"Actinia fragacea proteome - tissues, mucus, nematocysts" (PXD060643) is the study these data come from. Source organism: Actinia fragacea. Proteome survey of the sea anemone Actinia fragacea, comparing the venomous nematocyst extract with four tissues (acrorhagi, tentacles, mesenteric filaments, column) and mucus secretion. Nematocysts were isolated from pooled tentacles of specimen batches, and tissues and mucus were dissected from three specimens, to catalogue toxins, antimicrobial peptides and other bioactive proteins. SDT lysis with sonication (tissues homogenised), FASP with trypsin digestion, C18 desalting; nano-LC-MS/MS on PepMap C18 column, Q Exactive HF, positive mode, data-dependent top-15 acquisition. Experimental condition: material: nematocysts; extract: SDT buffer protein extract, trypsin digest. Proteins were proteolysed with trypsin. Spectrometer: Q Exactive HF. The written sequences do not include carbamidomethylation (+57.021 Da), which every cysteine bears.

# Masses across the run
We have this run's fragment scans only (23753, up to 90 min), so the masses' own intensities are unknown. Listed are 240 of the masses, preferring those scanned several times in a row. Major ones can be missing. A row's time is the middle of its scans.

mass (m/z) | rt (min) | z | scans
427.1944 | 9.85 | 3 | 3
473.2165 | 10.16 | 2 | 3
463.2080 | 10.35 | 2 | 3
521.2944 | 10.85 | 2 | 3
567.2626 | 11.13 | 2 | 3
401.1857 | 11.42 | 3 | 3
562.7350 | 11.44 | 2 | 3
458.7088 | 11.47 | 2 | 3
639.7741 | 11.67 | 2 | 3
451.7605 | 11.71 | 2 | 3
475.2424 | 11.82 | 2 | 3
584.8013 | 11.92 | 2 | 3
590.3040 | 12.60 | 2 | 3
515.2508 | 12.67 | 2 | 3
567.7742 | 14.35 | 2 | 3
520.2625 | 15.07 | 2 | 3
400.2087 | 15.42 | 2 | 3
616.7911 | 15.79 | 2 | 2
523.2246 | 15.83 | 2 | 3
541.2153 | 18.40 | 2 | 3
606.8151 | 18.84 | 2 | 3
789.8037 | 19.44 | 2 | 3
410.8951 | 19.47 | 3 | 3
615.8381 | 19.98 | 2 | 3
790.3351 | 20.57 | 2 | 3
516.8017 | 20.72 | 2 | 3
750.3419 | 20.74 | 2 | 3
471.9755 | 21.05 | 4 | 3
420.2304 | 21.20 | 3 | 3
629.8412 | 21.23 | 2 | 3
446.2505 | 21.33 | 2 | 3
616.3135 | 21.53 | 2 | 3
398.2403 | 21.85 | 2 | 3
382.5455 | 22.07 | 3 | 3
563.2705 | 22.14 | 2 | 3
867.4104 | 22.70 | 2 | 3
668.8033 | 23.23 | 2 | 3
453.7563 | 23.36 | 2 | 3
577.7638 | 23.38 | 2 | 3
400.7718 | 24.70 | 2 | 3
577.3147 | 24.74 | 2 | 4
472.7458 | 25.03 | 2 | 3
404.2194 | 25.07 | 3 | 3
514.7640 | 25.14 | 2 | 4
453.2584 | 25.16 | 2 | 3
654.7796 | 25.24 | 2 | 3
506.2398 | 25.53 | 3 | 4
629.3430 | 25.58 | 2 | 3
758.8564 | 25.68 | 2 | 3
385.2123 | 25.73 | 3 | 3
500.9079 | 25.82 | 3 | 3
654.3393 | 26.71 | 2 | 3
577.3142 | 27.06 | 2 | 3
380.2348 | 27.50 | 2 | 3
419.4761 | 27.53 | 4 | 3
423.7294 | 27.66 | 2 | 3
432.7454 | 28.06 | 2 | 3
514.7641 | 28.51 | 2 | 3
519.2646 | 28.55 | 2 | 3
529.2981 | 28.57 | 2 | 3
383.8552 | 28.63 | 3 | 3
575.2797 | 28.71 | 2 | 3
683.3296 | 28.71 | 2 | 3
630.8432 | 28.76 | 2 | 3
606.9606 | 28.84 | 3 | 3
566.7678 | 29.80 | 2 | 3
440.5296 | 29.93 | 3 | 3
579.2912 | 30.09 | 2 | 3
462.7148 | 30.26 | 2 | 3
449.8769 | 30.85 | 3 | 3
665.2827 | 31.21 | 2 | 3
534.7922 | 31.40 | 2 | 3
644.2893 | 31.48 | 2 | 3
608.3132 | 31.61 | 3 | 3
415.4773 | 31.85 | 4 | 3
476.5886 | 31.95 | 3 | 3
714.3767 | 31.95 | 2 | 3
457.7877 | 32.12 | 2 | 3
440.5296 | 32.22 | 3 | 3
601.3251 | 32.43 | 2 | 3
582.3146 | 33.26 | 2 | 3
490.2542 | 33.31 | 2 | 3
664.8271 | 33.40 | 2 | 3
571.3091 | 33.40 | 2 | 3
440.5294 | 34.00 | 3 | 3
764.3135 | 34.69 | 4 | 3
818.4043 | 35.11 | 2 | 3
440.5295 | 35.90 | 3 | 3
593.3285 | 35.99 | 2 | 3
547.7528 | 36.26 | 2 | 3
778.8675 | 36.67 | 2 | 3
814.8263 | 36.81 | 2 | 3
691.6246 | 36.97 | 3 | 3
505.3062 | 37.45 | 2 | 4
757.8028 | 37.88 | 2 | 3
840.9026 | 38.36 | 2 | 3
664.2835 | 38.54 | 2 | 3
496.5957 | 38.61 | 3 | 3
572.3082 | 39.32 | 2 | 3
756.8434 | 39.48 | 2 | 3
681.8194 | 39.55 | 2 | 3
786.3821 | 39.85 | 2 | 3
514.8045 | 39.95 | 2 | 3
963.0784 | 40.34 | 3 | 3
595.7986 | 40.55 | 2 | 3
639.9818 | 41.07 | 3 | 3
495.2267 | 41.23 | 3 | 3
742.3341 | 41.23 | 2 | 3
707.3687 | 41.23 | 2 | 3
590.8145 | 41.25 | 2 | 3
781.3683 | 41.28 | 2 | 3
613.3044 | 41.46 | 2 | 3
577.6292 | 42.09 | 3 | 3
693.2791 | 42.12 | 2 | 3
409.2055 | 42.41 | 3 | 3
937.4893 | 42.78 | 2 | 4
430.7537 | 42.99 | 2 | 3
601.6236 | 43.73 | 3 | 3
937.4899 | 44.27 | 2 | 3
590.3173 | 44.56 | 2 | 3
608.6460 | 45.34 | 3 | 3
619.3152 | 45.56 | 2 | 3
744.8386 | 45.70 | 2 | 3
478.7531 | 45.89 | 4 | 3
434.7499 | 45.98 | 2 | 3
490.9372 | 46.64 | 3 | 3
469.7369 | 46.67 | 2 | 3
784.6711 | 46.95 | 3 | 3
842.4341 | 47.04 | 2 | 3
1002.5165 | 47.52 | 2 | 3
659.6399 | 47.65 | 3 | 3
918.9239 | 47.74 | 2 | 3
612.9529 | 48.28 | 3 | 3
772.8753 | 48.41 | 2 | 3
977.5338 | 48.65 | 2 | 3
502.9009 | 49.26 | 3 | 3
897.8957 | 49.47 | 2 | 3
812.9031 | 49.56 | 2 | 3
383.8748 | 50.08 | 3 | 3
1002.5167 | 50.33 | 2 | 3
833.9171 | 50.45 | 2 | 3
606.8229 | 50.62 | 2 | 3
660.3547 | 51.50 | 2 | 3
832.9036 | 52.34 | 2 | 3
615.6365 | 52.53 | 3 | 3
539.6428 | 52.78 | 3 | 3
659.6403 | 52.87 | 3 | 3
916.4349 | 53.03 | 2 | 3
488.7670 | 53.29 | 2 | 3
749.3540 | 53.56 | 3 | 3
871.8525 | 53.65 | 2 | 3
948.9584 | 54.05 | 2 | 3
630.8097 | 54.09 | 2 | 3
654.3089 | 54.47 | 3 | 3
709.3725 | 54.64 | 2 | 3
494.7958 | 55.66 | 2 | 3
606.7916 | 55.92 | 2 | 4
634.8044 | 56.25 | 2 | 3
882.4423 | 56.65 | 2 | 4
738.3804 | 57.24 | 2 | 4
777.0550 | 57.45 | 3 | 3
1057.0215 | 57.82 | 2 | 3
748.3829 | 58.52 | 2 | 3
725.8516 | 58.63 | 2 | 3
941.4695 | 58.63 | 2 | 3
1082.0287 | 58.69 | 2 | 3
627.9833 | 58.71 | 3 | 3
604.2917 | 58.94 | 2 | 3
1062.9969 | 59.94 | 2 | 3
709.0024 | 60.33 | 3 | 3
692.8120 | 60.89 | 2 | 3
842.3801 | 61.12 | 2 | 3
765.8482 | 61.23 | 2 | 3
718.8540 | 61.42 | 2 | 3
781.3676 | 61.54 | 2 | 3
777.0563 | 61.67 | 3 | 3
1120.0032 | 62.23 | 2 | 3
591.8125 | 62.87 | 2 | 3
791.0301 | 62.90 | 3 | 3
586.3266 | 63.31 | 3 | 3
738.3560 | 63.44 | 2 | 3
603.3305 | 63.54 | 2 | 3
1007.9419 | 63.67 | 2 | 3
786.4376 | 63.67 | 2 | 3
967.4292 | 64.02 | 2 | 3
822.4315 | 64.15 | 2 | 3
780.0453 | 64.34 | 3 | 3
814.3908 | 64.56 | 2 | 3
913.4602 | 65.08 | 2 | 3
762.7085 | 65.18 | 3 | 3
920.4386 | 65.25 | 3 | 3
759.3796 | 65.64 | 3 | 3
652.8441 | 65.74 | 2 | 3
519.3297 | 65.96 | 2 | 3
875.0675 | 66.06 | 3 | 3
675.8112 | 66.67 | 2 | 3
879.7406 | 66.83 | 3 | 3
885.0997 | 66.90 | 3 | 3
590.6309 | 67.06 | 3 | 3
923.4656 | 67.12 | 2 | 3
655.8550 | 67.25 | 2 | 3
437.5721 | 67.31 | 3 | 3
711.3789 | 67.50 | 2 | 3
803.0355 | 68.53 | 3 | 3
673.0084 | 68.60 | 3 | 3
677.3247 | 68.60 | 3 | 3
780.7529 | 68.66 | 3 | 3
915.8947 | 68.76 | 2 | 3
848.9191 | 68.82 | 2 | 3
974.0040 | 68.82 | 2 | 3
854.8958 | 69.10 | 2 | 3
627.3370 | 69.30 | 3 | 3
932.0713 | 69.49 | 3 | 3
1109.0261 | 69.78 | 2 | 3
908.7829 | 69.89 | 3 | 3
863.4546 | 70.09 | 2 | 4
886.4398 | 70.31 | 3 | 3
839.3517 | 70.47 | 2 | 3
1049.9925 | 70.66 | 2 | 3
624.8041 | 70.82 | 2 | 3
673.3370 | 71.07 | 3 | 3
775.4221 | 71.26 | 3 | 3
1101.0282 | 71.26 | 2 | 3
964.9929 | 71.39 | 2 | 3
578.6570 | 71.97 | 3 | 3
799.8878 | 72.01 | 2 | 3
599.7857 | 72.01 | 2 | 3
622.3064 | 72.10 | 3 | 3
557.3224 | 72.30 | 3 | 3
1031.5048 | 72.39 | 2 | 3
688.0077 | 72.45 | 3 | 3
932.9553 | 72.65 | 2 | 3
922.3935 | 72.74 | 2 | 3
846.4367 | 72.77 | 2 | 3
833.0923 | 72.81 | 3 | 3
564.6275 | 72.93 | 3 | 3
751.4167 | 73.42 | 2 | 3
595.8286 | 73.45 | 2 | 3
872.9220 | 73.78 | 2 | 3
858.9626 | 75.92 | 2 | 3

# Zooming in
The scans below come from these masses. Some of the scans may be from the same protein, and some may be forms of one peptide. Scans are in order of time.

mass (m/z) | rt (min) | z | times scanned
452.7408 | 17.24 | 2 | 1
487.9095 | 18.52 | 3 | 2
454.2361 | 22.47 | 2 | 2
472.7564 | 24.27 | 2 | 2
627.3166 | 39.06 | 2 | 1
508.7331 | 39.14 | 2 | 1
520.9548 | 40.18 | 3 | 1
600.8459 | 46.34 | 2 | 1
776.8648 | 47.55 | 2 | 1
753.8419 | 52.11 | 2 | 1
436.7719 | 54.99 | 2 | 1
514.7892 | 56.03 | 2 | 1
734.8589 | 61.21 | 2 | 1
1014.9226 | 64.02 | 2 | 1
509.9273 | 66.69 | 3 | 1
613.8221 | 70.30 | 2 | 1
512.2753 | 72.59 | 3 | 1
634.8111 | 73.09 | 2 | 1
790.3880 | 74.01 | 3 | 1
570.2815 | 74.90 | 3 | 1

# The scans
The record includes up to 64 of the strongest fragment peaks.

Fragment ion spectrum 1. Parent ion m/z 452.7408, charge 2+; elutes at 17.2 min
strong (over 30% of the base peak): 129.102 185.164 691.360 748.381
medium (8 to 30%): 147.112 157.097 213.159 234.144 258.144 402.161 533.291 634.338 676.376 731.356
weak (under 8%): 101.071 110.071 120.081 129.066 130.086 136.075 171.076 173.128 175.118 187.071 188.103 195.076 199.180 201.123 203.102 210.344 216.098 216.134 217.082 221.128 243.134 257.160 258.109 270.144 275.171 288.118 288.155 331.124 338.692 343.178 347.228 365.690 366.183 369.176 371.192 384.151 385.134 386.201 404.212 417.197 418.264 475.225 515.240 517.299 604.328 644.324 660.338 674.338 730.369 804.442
Proposed peptide: GVNTDALSK
Estimated confidence: 99%
Protein: H(+)-transporting two-sector ATPase (LOC116298244, A0A6P8IB06, Actinia tenebrosa)
Annotation: 147.112 [y1], 234.144 [y2], 347.228 [y3], 418.264 [y4], 533.291 [y5], 634.338 [y6], 748.381 [y7], 157.097 [b2], 130.086 [y1-NH3], 216.134 [y2-H2O], 201.123 [y4-NH3++], 258.144 [y5-H2O++], 730.369 [y7-H2O], 731.356 [y7-NH3], 365.690 [y7-H2O++], 366.183 [y7-NH3++], 129.102 [a2], 187.071 [internal DA], 188.103 [internal NT-CO], 216.098 [internal NT], 217.082 [internal TD], 288.118 [internal TDA], 331.124 [internal NTD], 402.161 [internal NTDA]
Another precursor seems to contribute: VISSIEQK (2+, m/z 452.26): 213.159 [b2], 275.171 [y2], 404.212 [y3], 517.299 [y4], 604.328 [y5], 691.360 [y6], 804.442 [y7]

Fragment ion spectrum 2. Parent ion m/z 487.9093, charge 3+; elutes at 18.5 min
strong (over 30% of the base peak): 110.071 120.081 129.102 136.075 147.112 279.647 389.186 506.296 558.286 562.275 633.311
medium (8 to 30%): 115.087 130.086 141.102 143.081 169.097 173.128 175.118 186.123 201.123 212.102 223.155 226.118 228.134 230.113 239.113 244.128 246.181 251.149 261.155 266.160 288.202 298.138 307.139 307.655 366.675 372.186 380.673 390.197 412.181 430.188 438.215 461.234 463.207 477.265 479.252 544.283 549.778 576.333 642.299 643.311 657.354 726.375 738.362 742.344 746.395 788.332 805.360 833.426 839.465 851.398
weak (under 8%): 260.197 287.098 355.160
Proposed peptide: KHDNFYVPAENK
Estimated confidence: 99%
Protein: Large ribosomal subunit protein uL30 (LOC116297251, A0A6P8I9H4, Actinia tenebrosa)
Annotation: 147.112 [y1], 261.155 [y2], 390.197 [y3], 461.234 [y4], 558.286 [y5], 279.647 [y5++], 657.354 [y6], 266.160 [b2], 642.299 [b5], 805.360 [b6], 129.102 [y1-H2O], 130.086 [y1-NH3], 244.128 [y2-NH3], 372.186 [y3-H2O], 239.113 [b4-H2O++], 788.332 [b6-NH3], 298.138 [internal PAE], 412.181 [internal PAEN], 110.071 [H immonium], 120.081 [F immonium], 136.075 [Y immonium]

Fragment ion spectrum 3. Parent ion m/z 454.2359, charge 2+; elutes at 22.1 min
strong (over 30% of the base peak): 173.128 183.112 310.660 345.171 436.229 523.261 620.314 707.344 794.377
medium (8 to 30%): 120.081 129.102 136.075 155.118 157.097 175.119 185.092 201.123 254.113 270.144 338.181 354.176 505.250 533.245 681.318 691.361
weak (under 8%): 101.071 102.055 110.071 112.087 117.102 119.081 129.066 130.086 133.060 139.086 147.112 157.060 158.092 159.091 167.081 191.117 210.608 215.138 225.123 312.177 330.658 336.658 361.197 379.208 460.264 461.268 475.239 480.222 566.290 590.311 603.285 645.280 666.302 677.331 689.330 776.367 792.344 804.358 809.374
Proposed peptide: LSSPSGGFR
Estimated confidence: 99%
Protein: Large ribosomal subunit protein uL30 (LOC116297251, A0A6P8I9H4, Actinia tenebrosa)
Annotation: 175.119 [y1], 379.208 [y3], 436.229 [y4], 523.261 [y5], 620.314 [y6], 310.660 [y6++], 707.344 [y7], 354.176 [y7++], 794.377 [y8], 201.123 [b2], 158.092 [y1-NH3], 361.197 [y3-H2O], 505.250 [y5-H2O], 603.285 [y6-NH3], 689.330 [y7-H2O], 345.171 [y7-H2O++], 776.367 [y8-H2O], 183.112 [b2-H2O], 270.144 [b3-H2O], 173.128 [a2], 157.097 [internal SP-CO], 167.081 [internal SP-H2O], 185.092 [internal SP], 112.087 [R-NH3 immonium], 120.081 [F immonium]

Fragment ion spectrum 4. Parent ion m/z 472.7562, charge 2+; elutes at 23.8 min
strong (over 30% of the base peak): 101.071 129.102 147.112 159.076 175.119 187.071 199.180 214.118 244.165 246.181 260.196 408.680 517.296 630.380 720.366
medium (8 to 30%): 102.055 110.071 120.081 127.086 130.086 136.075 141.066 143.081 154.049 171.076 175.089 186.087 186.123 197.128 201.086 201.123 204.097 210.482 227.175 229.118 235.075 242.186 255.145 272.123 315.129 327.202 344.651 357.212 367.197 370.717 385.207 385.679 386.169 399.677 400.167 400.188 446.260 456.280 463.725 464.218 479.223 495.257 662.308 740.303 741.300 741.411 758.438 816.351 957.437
Proposed peptide: DAQLAAEVK
Estimated confidence: 99%
Protein: E3 ubiquitin-protein ligase TRIM71-like (LOC116301665, A0A6P8III9, Actinia tenebrosa)
Annotation: 147.112 [y1], 246.181 [y2], 446.260 [y4], 517.296 [y5], 630.380 [y6], 758.438 [y7], 187.071 [b2], 315.129 [b3], 129.102 [y1-H2O], 130.086 [y1-NH3], 357.212 [y3-H2O], 741.411 [y7-NH3], 370.717 [y7-H2O++], 159.076 [a2], 272.123 [internal AAE], 385.207 [internal LAAE], 101.071 [Q immonium], 102.055 [E immonium]

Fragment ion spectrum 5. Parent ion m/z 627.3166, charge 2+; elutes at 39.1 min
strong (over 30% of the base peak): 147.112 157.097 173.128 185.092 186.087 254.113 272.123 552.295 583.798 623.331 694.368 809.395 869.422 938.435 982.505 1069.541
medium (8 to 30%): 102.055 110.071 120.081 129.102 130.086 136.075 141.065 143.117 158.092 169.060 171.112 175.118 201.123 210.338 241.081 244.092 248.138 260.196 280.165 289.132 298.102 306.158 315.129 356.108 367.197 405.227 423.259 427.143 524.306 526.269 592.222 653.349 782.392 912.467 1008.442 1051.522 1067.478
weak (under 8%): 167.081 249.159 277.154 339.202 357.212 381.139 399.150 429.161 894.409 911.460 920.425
Proposed peptide: SPSLSEETYLK
Estimated confidence: 99%
Protein: E3 ubiquitin-protein ligase TRIM71-like (LOC116301665, A0A6P8III9, Actinia tenebrosa)
Annotation: 147.112 [y1], 260.196 [y2], 423.259 [y3], 524.306 [y4], 653.349 [y5], 782.392 [y6], 869.422 [y7], 982.505 [y8], 1069.541 [y9], 583.798 [y10++], 185.092 [b2], 272.123 [b3], 129.102 [y1-H2O], 130.086 [y1-NH3], 1051.522 [y9-H2O], 526.269 [y9-H2O++], 167.081 [b2-H2O], 254.113 [b3-H2O], 367.197 [b4-H2O], 157.097 [a2], 173.128 [internal SL-CO], 201.123 [internal SL], 249.159 [internal YL-CO], 277.154 [internal YL], 102.055 [E immonium], 136.075 [Y immonium]

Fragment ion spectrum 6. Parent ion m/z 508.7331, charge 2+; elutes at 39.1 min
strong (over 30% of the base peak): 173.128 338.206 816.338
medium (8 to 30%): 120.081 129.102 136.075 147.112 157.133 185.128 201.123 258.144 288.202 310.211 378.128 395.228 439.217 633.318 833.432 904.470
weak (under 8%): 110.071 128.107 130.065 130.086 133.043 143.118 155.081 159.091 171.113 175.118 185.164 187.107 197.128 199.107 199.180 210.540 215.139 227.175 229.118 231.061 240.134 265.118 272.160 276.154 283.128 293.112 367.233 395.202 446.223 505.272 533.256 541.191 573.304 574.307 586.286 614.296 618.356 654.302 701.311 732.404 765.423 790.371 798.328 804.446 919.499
Proposed peptide: SLDDFYEK
Estimated confidence: 99%
Protein: H(+)-transporting two-sector ATPase (LOC116298244, A0A6P8IB06, Actinia tenebrosa)
Annotation: 147.112 [y1], 276.154 [y2], 439.217 [y3], 586.286 [y4], 701.311 [y5], 816.338 [y6], 201.123 [b2], 129.102 [y1-H2O], 130.086 [y1-NH3], 258.144 [y2-H2O], 798.328 [y6-H2O], 173.128 [a2], 229.118 [internal LD], 231.061 [internal DD], 265.118 [internal YE-CO], 293.112 [internal YE], 378.128 [internal DDF], 541.191 [internal DDFY], 120.081 [F immonium], 136.075 [Y immonium]

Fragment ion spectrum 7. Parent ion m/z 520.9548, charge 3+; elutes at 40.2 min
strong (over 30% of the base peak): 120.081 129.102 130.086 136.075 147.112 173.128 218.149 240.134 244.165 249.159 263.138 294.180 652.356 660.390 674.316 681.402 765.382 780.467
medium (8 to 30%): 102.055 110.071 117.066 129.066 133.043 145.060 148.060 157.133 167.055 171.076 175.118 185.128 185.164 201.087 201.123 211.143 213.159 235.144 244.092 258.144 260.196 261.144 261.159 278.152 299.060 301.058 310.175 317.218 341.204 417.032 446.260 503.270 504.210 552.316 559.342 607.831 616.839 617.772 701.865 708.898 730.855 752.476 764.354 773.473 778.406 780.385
Proposed peptide: GSLAESDKITLEVAK
Estimated confidence: 99%
Protein: H(+)-transporting two-sector ATPase (LOC116298244, A0A6P8IB06, Actinia tenebrosa)
Annotation: 147.112 [y1], 218.149 [y2], 317.218 [y3], 446.260 [y4], 559.342 [y5], 660.390 [y6], 773.473 [y7], 552.316 [y10++], 616.839 [y11++], 652.356 [y12++], 708.898 [y13++], 145.060 [b2], 258.144 [b3], 129.102 [y1-H2O], 130.086 [y1-NH3], 201.123 [y2-NH3], 607.831 [y11-H2O++], 240.134 [b3-H2O], 117.066 [a2], 102.055 [E immonium]

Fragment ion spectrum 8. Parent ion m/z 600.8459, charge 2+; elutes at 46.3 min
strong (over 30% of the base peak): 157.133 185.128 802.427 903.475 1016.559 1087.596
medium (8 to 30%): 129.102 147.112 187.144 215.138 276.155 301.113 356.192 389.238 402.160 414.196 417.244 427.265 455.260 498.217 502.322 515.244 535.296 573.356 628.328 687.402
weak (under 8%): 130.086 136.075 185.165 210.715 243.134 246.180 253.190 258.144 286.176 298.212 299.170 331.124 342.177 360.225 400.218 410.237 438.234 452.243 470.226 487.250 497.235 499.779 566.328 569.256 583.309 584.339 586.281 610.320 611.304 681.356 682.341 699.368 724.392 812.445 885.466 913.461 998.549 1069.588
Proposed peptide: IALTDNAIIEK
Estimated confidence: 99%
Protein: Large ribosomal subunit protein uL30 (LOC116297251, A0A6P8I9H4, Actinia tenebrosa)
Annotation: 147.112 [y1], 276.155 [y2], 389.238 [y3], 502.322 [y4], 573.356 [y5], 687.402 [y6], 802.427 [y7], 903.475 [y8], 452.243 [y8++], 1016.559 [y9], 1087.596 [y10], 185.128 [b2], 298.212 [b3], 628.328 [b6], 699.368 [b7], 812.445 [b8], 129.102 [y1-H2O], 130.086 [y1-NH3], 258.144 [y2-H2O], 885.466 [y8-H2O], 998.549 [y9-H2O], 499.779 [y9-H2O++], 1069.588 [y10-H2O], 535.296 [y10-H2O++], 610.320 [b6-H2O], 611.304 [b6-NH3], 681.356 [b7-H2O], 682.341 [b7-NH3], 157.133 [a2], 187.144 [internal LT-CO], 215.138 [internal LT], 243.134 [internal IE], 286.176 [internal ALT], 299.170 [internal NAI], 301.113 [internal DNA], 331.124 [internal TDN], 402.160 [internal TDNA], 414.196 [internal DNAI]

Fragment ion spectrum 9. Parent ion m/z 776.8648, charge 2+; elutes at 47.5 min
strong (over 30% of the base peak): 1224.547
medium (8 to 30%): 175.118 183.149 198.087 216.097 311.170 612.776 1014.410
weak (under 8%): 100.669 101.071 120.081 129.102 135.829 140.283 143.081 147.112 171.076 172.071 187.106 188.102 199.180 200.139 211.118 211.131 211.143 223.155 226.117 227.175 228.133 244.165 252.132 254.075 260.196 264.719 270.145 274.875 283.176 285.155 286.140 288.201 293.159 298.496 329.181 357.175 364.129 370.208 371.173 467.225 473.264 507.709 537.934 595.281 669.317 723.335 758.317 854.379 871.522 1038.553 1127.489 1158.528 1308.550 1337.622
Proposed peptide: NTIPICMQQYER
Estimated confidence: 99%
Protein: Carnitine O-palmitoyltransferase 1, liver isoform-like (LOC116293430, A0A6P8HLT8, Actinia tenebrosa)
Annotation: 175.118 [y1], 467.225 [y3], 595.281 [y4], 723.335 [y5], 854.379 [y6], 1014.410 [y7], 507.709 [y7++], 1127.489 [y8], 1224.547 [y9], 612.776 [y9++], 1337.622 [y10], 669.317 [y10++], 216.097 [b2], 329.181 [b3], 198.087 [b2-H2O], 311.170 [b3-H2O], 188.102 [a2], 183.149 [internal IP-CO], 211.143 [internal IP], 371.173 [internal PIC], 101.071 [Q immonium]

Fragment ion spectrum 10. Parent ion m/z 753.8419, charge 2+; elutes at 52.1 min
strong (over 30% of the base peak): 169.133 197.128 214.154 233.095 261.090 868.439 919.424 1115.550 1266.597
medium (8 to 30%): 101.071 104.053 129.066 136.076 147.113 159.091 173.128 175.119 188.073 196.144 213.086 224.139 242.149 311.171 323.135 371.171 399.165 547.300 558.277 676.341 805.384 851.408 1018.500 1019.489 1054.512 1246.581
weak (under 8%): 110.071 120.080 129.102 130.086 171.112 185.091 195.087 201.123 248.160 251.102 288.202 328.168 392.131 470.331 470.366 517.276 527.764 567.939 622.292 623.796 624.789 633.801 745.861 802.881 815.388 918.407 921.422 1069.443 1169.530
Proposed peptide: MEMPVNEEQMLR
Estimated confidence: 99%
Protein: Uncharacterized protein LOC116292248 (LOC116292248, A0A6P8HRW4, Actinia tenebrosa)
Annotation: 175.119 [y1], 288.202 [y2], 547.300 [y4], 676.341 [y5], 805.384 [y6], 919.424 [y7], 1018.500 [y8], 1115.550 [y9], 558.277 [y9++], 1246.581 [y10], 623.796 [y10++], 261.090 [b2], 392.131 [b3], 233.095 [a2], 169.133 [internal PV-CO], 197.128 [internal PV], 311.171 [internal PVN], 328.168 [internal MPV], 101.071 [Q immonium], 104.053 [M immonium]

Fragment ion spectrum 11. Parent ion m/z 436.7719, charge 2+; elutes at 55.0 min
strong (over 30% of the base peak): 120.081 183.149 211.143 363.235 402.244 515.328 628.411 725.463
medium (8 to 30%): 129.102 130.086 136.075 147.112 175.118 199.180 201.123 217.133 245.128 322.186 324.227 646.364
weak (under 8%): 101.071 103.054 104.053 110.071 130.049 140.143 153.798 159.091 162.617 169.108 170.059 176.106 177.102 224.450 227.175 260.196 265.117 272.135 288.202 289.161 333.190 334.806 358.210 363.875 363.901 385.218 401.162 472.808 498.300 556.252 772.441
Proposed peptide: FPLLLNR
Estimated confidence: 99%
Protein: COMM domain-containing protein 10-like isoform X1 (LOC116300100, A0A6P8IDY7, Actinia tenebrosa)
Annotation: 175.118 [y1], 289.161 [y2], 402.244 [y3], 515.328 [y4], 628.411 [y5], 725.463 [y6], 363.235 [y6++], 245.128 [b2], 358.210 [b3], 272.135 [y2-NH3], 385.218 [y3-NH3], 498.300 [y4-NH3], 217.133 [a2], 183.149 [internal PL-CO], 199.180 [internal LL-CO], 211.143 [internal PL], 227.175 [internal LL], 324.227 [internal PLL], 120.081 [F immonium]

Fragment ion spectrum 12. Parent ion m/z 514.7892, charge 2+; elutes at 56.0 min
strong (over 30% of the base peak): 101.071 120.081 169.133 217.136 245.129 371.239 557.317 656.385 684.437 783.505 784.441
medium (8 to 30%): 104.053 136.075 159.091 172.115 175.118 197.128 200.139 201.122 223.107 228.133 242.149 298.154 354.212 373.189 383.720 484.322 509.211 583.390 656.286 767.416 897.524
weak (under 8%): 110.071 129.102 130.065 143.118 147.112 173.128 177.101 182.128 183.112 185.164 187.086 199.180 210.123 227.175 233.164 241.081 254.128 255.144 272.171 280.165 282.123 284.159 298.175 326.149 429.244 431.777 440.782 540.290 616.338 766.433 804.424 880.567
Proposed peptide: MLQVWPVR
Estimated confidence: 98%
Protein: H(+)-transporting two-sector ATPase (LOC116298244, A0A6P8IB06, Actinia tenebrosa)
Annotation: 175.118 [y1], 371.239 [y3], 557.317 [y4], 656.385 [y5], 784.441 [y6], 897.524 [y7], 245.129 [b2], 373.189 [b3], 354.212 [y3-NH3], 540.290 [y4-NH3], 767.416 [y6-NH3], 217.136 [a2], 169.133 [internal PV-CO], 197.128 [internal PV], 200.139 [internal QV-CO], 228.133 [internal QV], 242.149 [internal LQ], 101.071 [Q immonium], 104.053 [M immonium], 159.091 [W immonium]
Another precursor seems to contribute: FPVTVIVPR (2+, m/z 514.32): 272.171 [y2], 484.322 [y4], 583.390 [y5], 684.437 [y6], 783.505 [y7]

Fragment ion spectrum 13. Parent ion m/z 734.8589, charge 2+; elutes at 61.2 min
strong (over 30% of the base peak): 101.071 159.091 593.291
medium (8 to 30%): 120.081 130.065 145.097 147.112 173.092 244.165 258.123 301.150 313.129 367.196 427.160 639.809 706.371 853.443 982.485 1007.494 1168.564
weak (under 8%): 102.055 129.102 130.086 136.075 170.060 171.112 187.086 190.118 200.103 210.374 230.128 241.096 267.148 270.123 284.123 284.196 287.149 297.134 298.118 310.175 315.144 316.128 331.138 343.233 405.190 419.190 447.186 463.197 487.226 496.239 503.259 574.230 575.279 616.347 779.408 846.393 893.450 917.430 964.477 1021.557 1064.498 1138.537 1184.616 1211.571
Proposed peptide: TAQWEFIPEGYK
Estimated confidence: 99%
Protein: H(+)-transporting two-sector ATPase (LOC116298244, A0A6P8IB06, Actinia tenebrosa)
Annotation: 147.112 [y1], 310.175 [y2], 367.196 [y3], 496.239 [y4], 593.291 [y5], 706.371 [y6], 853.443 [y7], 982.485 [y8], 1168.564 [y9], 173.092 [b2], 301.150 [b3], 487.226 [b4], 129.102 [y1-H2O], 130.086 [y1-NH3], 575.279 [y5-H2O], 964.477 [y8-H2O], 639.809 [y10-H2O++], 284.123 [b3-NH3], 145.097 [a2], 200.103 [internal AQ], 287.149 [internal QW-CO], 298.118 [internal WE-H2O], 315.144 [internal QW], 316.128 [internal WE], 447.186 [internal PEGY], 463.197 [internal WEF], 101.071 [Q immonium], 102.055 [E immonium], 120.081 [F immonium], 136.075 [Y immonium], 159.091 [W immonium]
Another precursor seems to contribute: GSWMNNYLCVPK (2+, m/z 734.84): 244.165 [y2], 331.138 [b3], 343.233 [y3], 503.259 [y4], 616.347 [y5], 779.408 [y6], 893.450 [y7], 1007.494 [y8], 1138.537 [y9]

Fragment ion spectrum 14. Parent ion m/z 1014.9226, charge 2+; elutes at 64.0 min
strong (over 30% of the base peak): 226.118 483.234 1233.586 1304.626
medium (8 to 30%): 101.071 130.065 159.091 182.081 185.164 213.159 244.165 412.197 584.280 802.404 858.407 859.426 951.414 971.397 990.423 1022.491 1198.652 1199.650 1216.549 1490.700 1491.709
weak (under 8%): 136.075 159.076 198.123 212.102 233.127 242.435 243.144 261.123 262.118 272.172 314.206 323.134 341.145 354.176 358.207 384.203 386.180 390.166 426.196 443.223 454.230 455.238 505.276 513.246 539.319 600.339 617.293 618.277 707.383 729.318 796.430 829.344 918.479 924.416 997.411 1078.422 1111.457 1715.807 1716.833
Proposed peptide: unidentified

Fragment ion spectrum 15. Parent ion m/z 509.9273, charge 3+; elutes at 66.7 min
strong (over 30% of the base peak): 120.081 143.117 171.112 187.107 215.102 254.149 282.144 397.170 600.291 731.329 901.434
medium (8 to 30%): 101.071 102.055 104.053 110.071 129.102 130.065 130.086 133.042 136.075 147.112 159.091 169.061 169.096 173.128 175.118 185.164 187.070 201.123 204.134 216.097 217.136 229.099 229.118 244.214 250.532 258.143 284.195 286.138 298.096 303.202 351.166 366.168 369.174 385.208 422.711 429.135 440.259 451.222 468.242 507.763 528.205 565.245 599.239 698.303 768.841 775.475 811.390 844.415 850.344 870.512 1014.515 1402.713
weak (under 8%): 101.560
Proposed peptide: EGIDVLGIMCHVGK
Estimated confidence: 99%
Protein: Dehydrogenase/reductase SDR family member 4-like (LOC116300110, A0A6P8I9N7, Actinia tenebrosa)
Annotation: 147.112 [y1], 204.134 [y2], 303.202 [y3], 440.259 [y4], 600.291 [y5], 731.329 [y6], 366.168 [y6++], 844.415 [y7], 422.711 [y7++], 901.434 [y8], 451.222 [y8++], 1014.515 [y9], 507.763 [y9++], 187.070 [b2], 129.102 [y1-H2O], 130.086 [y1-NH3], 187.107 [y2-NH3], 169.061 [b2-H2O], 282.144 [b3-H2O], 397.170 [b4-H2O], 102.055 [a1], 143.117 [internal GI-CO], 171.112 [internal GI], 201.123 [internal ID-CO], 215.102 [internal DV], 229.118 [internal ID], 284.195 [internal LGI], 286.138 [internal GID], 298.096 [internal CH], 385.208 [internal GIDV], 429.135 [internal MCH], 528.205 [internal MCHV], 104.053 [M immonium], 110.071 [H immonium], 133.042 [C(cam) immonium]

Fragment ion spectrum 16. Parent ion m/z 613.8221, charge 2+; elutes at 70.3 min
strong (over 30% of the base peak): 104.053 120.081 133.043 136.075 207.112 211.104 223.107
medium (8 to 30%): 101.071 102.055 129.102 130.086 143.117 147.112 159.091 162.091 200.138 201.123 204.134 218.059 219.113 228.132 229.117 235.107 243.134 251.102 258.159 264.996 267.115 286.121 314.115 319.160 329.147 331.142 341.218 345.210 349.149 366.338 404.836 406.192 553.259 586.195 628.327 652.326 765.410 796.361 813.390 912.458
Proposed peptide: SFNLLVFSDGK
Estimated confidence: 99%
Protein: Carnitine O-palmitoyltransferase 1, liver isoform-like (LOC116293430, A0A6P8HLT8, Actinia tenebrosa)
Annotation: 147.112 [y1], 204.134 [y2], 319.160 [y3], 406.192 [y4], 553.259 [y5], 652.326 [y6], 765.410 [y7], 235.107 [b2], 349.149 [b3], 129.102 [y1-H2O], 130.086 [y1-NH3], 331.142 [b3-H2O], 207.112 [a2], 341.218 [internal NLL], 120.081 [F immonium]

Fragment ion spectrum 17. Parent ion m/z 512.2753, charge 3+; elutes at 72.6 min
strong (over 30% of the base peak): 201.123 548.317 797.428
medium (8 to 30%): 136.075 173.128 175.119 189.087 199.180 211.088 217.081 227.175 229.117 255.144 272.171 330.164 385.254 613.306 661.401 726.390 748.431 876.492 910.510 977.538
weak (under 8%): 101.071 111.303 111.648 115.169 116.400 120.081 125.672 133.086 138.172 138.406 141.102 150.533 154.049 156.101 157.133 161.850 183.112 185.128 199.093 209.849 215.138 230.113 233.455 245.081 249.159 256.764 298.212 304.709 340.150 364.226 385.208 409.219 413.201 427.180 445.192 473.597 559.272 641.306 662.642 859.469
Proposed peptide: DISELTQSIYIPR
Estimated confidence: 99%
Protein: H(+)-transporting two-sector ATPase (LOC116298244, A0A6P8IB06, Actinia tenebrosa)
Annotation: 175.119 [y1], 272.171 [y2], 385.254 [y3], 548.317 [y4], 661.401 [y5], 748.431 [y6], 876.492 [y7], 977.538 [y8], 229.117 [b2], 445.192 [b4], 255.144 [y2-NH3], 859.469 [y7-NH3], 427.180 [b4-H2O], 641.306 [b6-H2O], 201.123 [a2], 189.087 [internal SE-CO], 215.138 [internal LT], 217.081 [internal SE], 230.113 [internal TQ], 330.164 [internal ISE], 101.071 [Q immonium], 136.075 [Y immonium]

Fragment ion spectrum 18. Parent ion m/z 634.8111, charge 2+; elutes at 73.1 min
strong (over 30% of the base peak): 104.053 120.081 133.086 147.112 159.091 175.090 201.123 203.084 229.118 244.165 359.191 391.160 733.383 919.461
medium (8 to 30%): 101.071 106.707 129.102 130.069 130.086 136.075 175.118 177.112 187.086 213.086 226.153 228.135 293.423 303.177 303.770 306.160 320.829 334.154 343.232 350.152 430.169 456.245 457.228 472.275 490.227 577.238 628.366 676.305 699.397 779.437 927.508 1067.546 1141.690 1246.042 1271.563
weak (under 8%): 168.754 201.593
Proposed peptide: MAFWNEFVPK
Estimated confidence: 99%
Protein: Carboxylic ester hydrolase (LOC116299093, A0A6P8I6I9, Actinia tenebrosa)
Annotation: 147.112 [y1], 244.165 [y2], 343.232 [y3], 733.383 [y6], 919.461 [y7], 203.084 [b2], 350.152 [b3], 129.102 [y1-H2O], 130.086 [y1-NH3], 226.153 [y2-H2O], 175.090 [a2], 306.160 [internal FW-CO], 334.154 [internal FW], 391.160 [internal NEF], 430.169 [internal WNE], 490.227 [internal NEFV], 577.238 [internal FWNE], 104.053 [M immonium], 120.081 [F immonium], 159.091 [W immonium]

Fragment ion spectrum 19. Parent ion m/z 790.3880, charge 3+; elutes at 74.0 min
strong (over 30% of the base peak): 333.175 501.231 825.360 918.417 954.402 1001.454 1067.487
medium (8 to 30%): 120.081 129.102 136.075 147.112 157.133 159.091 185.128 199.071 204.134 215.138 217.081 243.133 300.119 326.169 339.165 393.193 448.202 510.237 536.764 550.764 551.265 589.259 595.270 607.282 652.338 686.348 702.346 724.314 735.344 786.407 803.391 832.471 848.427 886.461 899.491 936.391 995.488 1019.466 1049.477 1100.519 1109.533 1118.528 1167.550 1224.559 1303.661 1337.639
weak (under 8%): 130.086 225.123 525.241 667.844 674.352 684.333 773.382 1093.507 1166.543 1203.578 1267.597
Proposed peptide: IAPPGSYSITDTVLETEFDGEK
Estimated confidence: 99%
Protein: H(+)-transporting two-sector ATPase (LOC116298244, A0A6P8IB06, Actinia tenebrosa)
Annotation: 147.112 [y1], 333.175 [y3], 448.202 [y4], 595.270 [y5], 724.314 [y6], 825.360 [y7], 954.402 [y8], 1067.487 [y9], 1166.543 [y10], 1267.597 [y11], 185.128 [b2], 686.348 [b7], 773.382 [b8], 886.461 [b9], 1203.578 [b12], 129.102 [y1-H2O], 130.086 [y1-NH3], 936.391 [y8-H2O], 1049.477 [y9-H2O], 525.241 [y9-H2O++], 157.133 [a2], 199.071 [internal TD-H2O], 215.138 [internal IT], 217.081 [internal TD], 225.123 [internal LE-H2O], 243.133 [internal LE], 339.165 [internal PPGS], 589.259 [internal PPGSYS], 120.081 [F immonium], 136.075 [Y immonium], 1167.550 [y10 isotope]

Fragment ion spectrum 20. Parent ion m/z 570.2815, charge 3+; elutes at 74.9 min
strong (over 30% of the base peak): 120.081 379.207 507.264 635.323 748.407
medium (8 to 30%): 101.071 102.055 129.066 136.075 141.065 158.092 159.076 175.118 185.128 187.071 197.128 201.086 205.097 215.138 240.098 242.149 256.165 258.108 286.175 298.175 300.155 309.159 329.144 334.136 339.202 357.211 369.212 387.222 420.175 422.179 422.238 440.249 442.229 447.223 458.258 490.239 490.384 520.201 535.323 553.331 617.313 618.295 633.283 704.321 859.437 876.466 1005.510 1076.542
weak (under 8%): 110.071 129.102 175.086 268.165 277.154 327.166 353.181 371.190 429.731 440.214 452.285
Proposed peptide: ADFGELAEQIQQGFR
Estimated confidence: 99%
Protein: H(+)-transporting two-sector ATPase (LOC116298244, A0A6P8IB06, Actinia tenebrosa)
Annotation: 175.118 [y1], 379.207 [y3], 507.264 [y4], 635.323 [y5], 748.407 [y6], 876.466 [y7], 1005.510 [y8], 1076.542 [y9], 187.071 [b2], 334.136 [b3], 520.201 [b5], 633.283 [b6], 704.321 [b7], 158.092 [y1-NH3], 490.239 [y4-NH3], 618.295 [y5-NH3], 859.437 [y7-NH3], 159.076 [a2], 185.128 [internal LA], 201.086 [internal AE], 205.097 [internal FG], 240.098 [internal EQ-H2O], 242.149 [internal QI], 258.108 [internal EQ], 300.155 [internal GEL], 329.144 [internal AEQ], 353.181 [internal EQI-H2O], 371.190 [internal EQI], 442.229 [internal LAEQ], 447.223 [internal FGEL], 101.071 [Q immonium], 102.055 [E immonium], 120.081 [F immonium]

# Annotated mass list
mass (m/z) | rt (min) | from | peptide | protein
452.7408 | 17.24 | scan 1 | GVNTDALSK | H(+)-transporting two-sector ATPase (A0A6P8IB06)
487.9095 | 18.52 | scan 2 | KHDNFYVPAENK | Large ribosomal subunit protein uL30 (A0A6P8I9H4)
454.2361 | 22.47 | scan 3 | LSSPSGGFR | Large ribosomal subunit protein uL30 (A0A6P8I9H4)
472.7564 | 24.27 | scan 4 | DAQLAAEVK | E3 ubiquitin-protein ligase TRIM71-like (A0A6P8III9)
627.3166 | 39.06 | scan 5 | SPSLSEETYLK | E3 ubiquitin-protein ligase TRIM71-like (A0A6P8III9)
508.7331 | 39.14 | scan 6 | SLDDFYEK | H(+)-transporting two-sector ATPase (A0A6P8IB06)
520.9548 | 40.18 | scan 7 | GSLAESDKITLEVAK | H(+)-transporting two-sector ATPase (A0A6P8IB06)
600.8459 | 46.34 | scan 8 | IALTDNAIIEK | Large ribosomal subunit protein uL30 (A0A6P8I9H4)
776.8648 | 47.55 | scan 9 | NTIPICMQQYER | Carnitine O-palmitoyltransferase 1, liver isoform-like (A0A6P8HLT8)
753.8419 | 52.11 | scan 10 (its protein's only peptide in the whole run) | MEMPVNEEQMLR | Uncharacterized protein LOC116292248 (A0A6P8HRW4) (rests on one peptide)
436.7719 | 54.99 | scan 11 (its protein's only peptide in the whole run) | FPLLLNR | COMM domain-containing protein 10-like isoform X1 (A0A6P8IDY7) (rests on one peptide)
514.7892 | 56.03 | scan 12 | MLQVWPVR | H(+)-transporting two-sector ATPase (A0A6P8IB06)
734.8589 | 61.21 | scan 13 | TAQWEFIPEGYK | H(+)-transporting two-sector ATPase (A0A6P8IB06)
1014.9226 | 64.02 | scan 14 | unknown | -
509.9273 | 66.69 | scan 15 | EGIDVLGIMCHVGK | Dehydrogenase/reductase SDR family member 4-like (A0A6P8I9N7)
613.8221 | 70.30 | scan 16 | SFNLLVFSDGK | Carnitine O-palmitoyltransferase 1, liver isoform-like (A0A6P8HLT8)
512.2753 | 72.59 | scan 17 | DISELTQSIYIPR | H(+)-transporting two-sector ATPase (A0A6P8IB06)
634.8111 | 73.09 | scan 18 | MAFWNEFVPK | Carboxylic ester hydrolase (A0A6P8I6I9)
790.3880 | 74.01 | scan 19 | IAPPGSYSITDTVLETEFDGEK | H(+)-transporting two-sector ATPase (A0A6P8IB06)
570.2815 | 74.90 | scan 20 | ADFGELAEQIQQGFR | H(+)-transporting two-sector ATPase (A0A6P8IB06)

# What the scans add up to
- Scans 1, 6, 7, 12, 13, 17, 19 and 20: 8 peptides of H(+)-transporting two-sector ATPase (LOC116298244, A0A6P8IB06, Actinia tenebrosa). These scans cover residues 113-146, 183-204, 209-216, 464-471, 503-517 and 603-617 of its 621 residues.
- Scans 2, 3 and 8: 3 peptides of Large ribosomal subunit protein uL30 (LOC116297251, A0A6P8I9H4, Actinia tenebrosa). These scans cover residues 74-85, 164-174 and 210-218 of its 245 residues.
- Scans 4 and 5: 2 peptides of E3 ubiquitin-protein ligase TRIM71-like (LOC116301665, A0A6P8III9, Actinia tenebrosa). These scans cover residues 75-85 and 157-165 of its 488 residues.
- Scans 9 and 16: 2 peptides of Carnitine O-palmitoyltransferase 1, liver isoform-like (LOC116293430, A0A6P8HLT8, Actinia tenebrosa). These scans cover residues 302-313 and 457-467 of its 567 residues.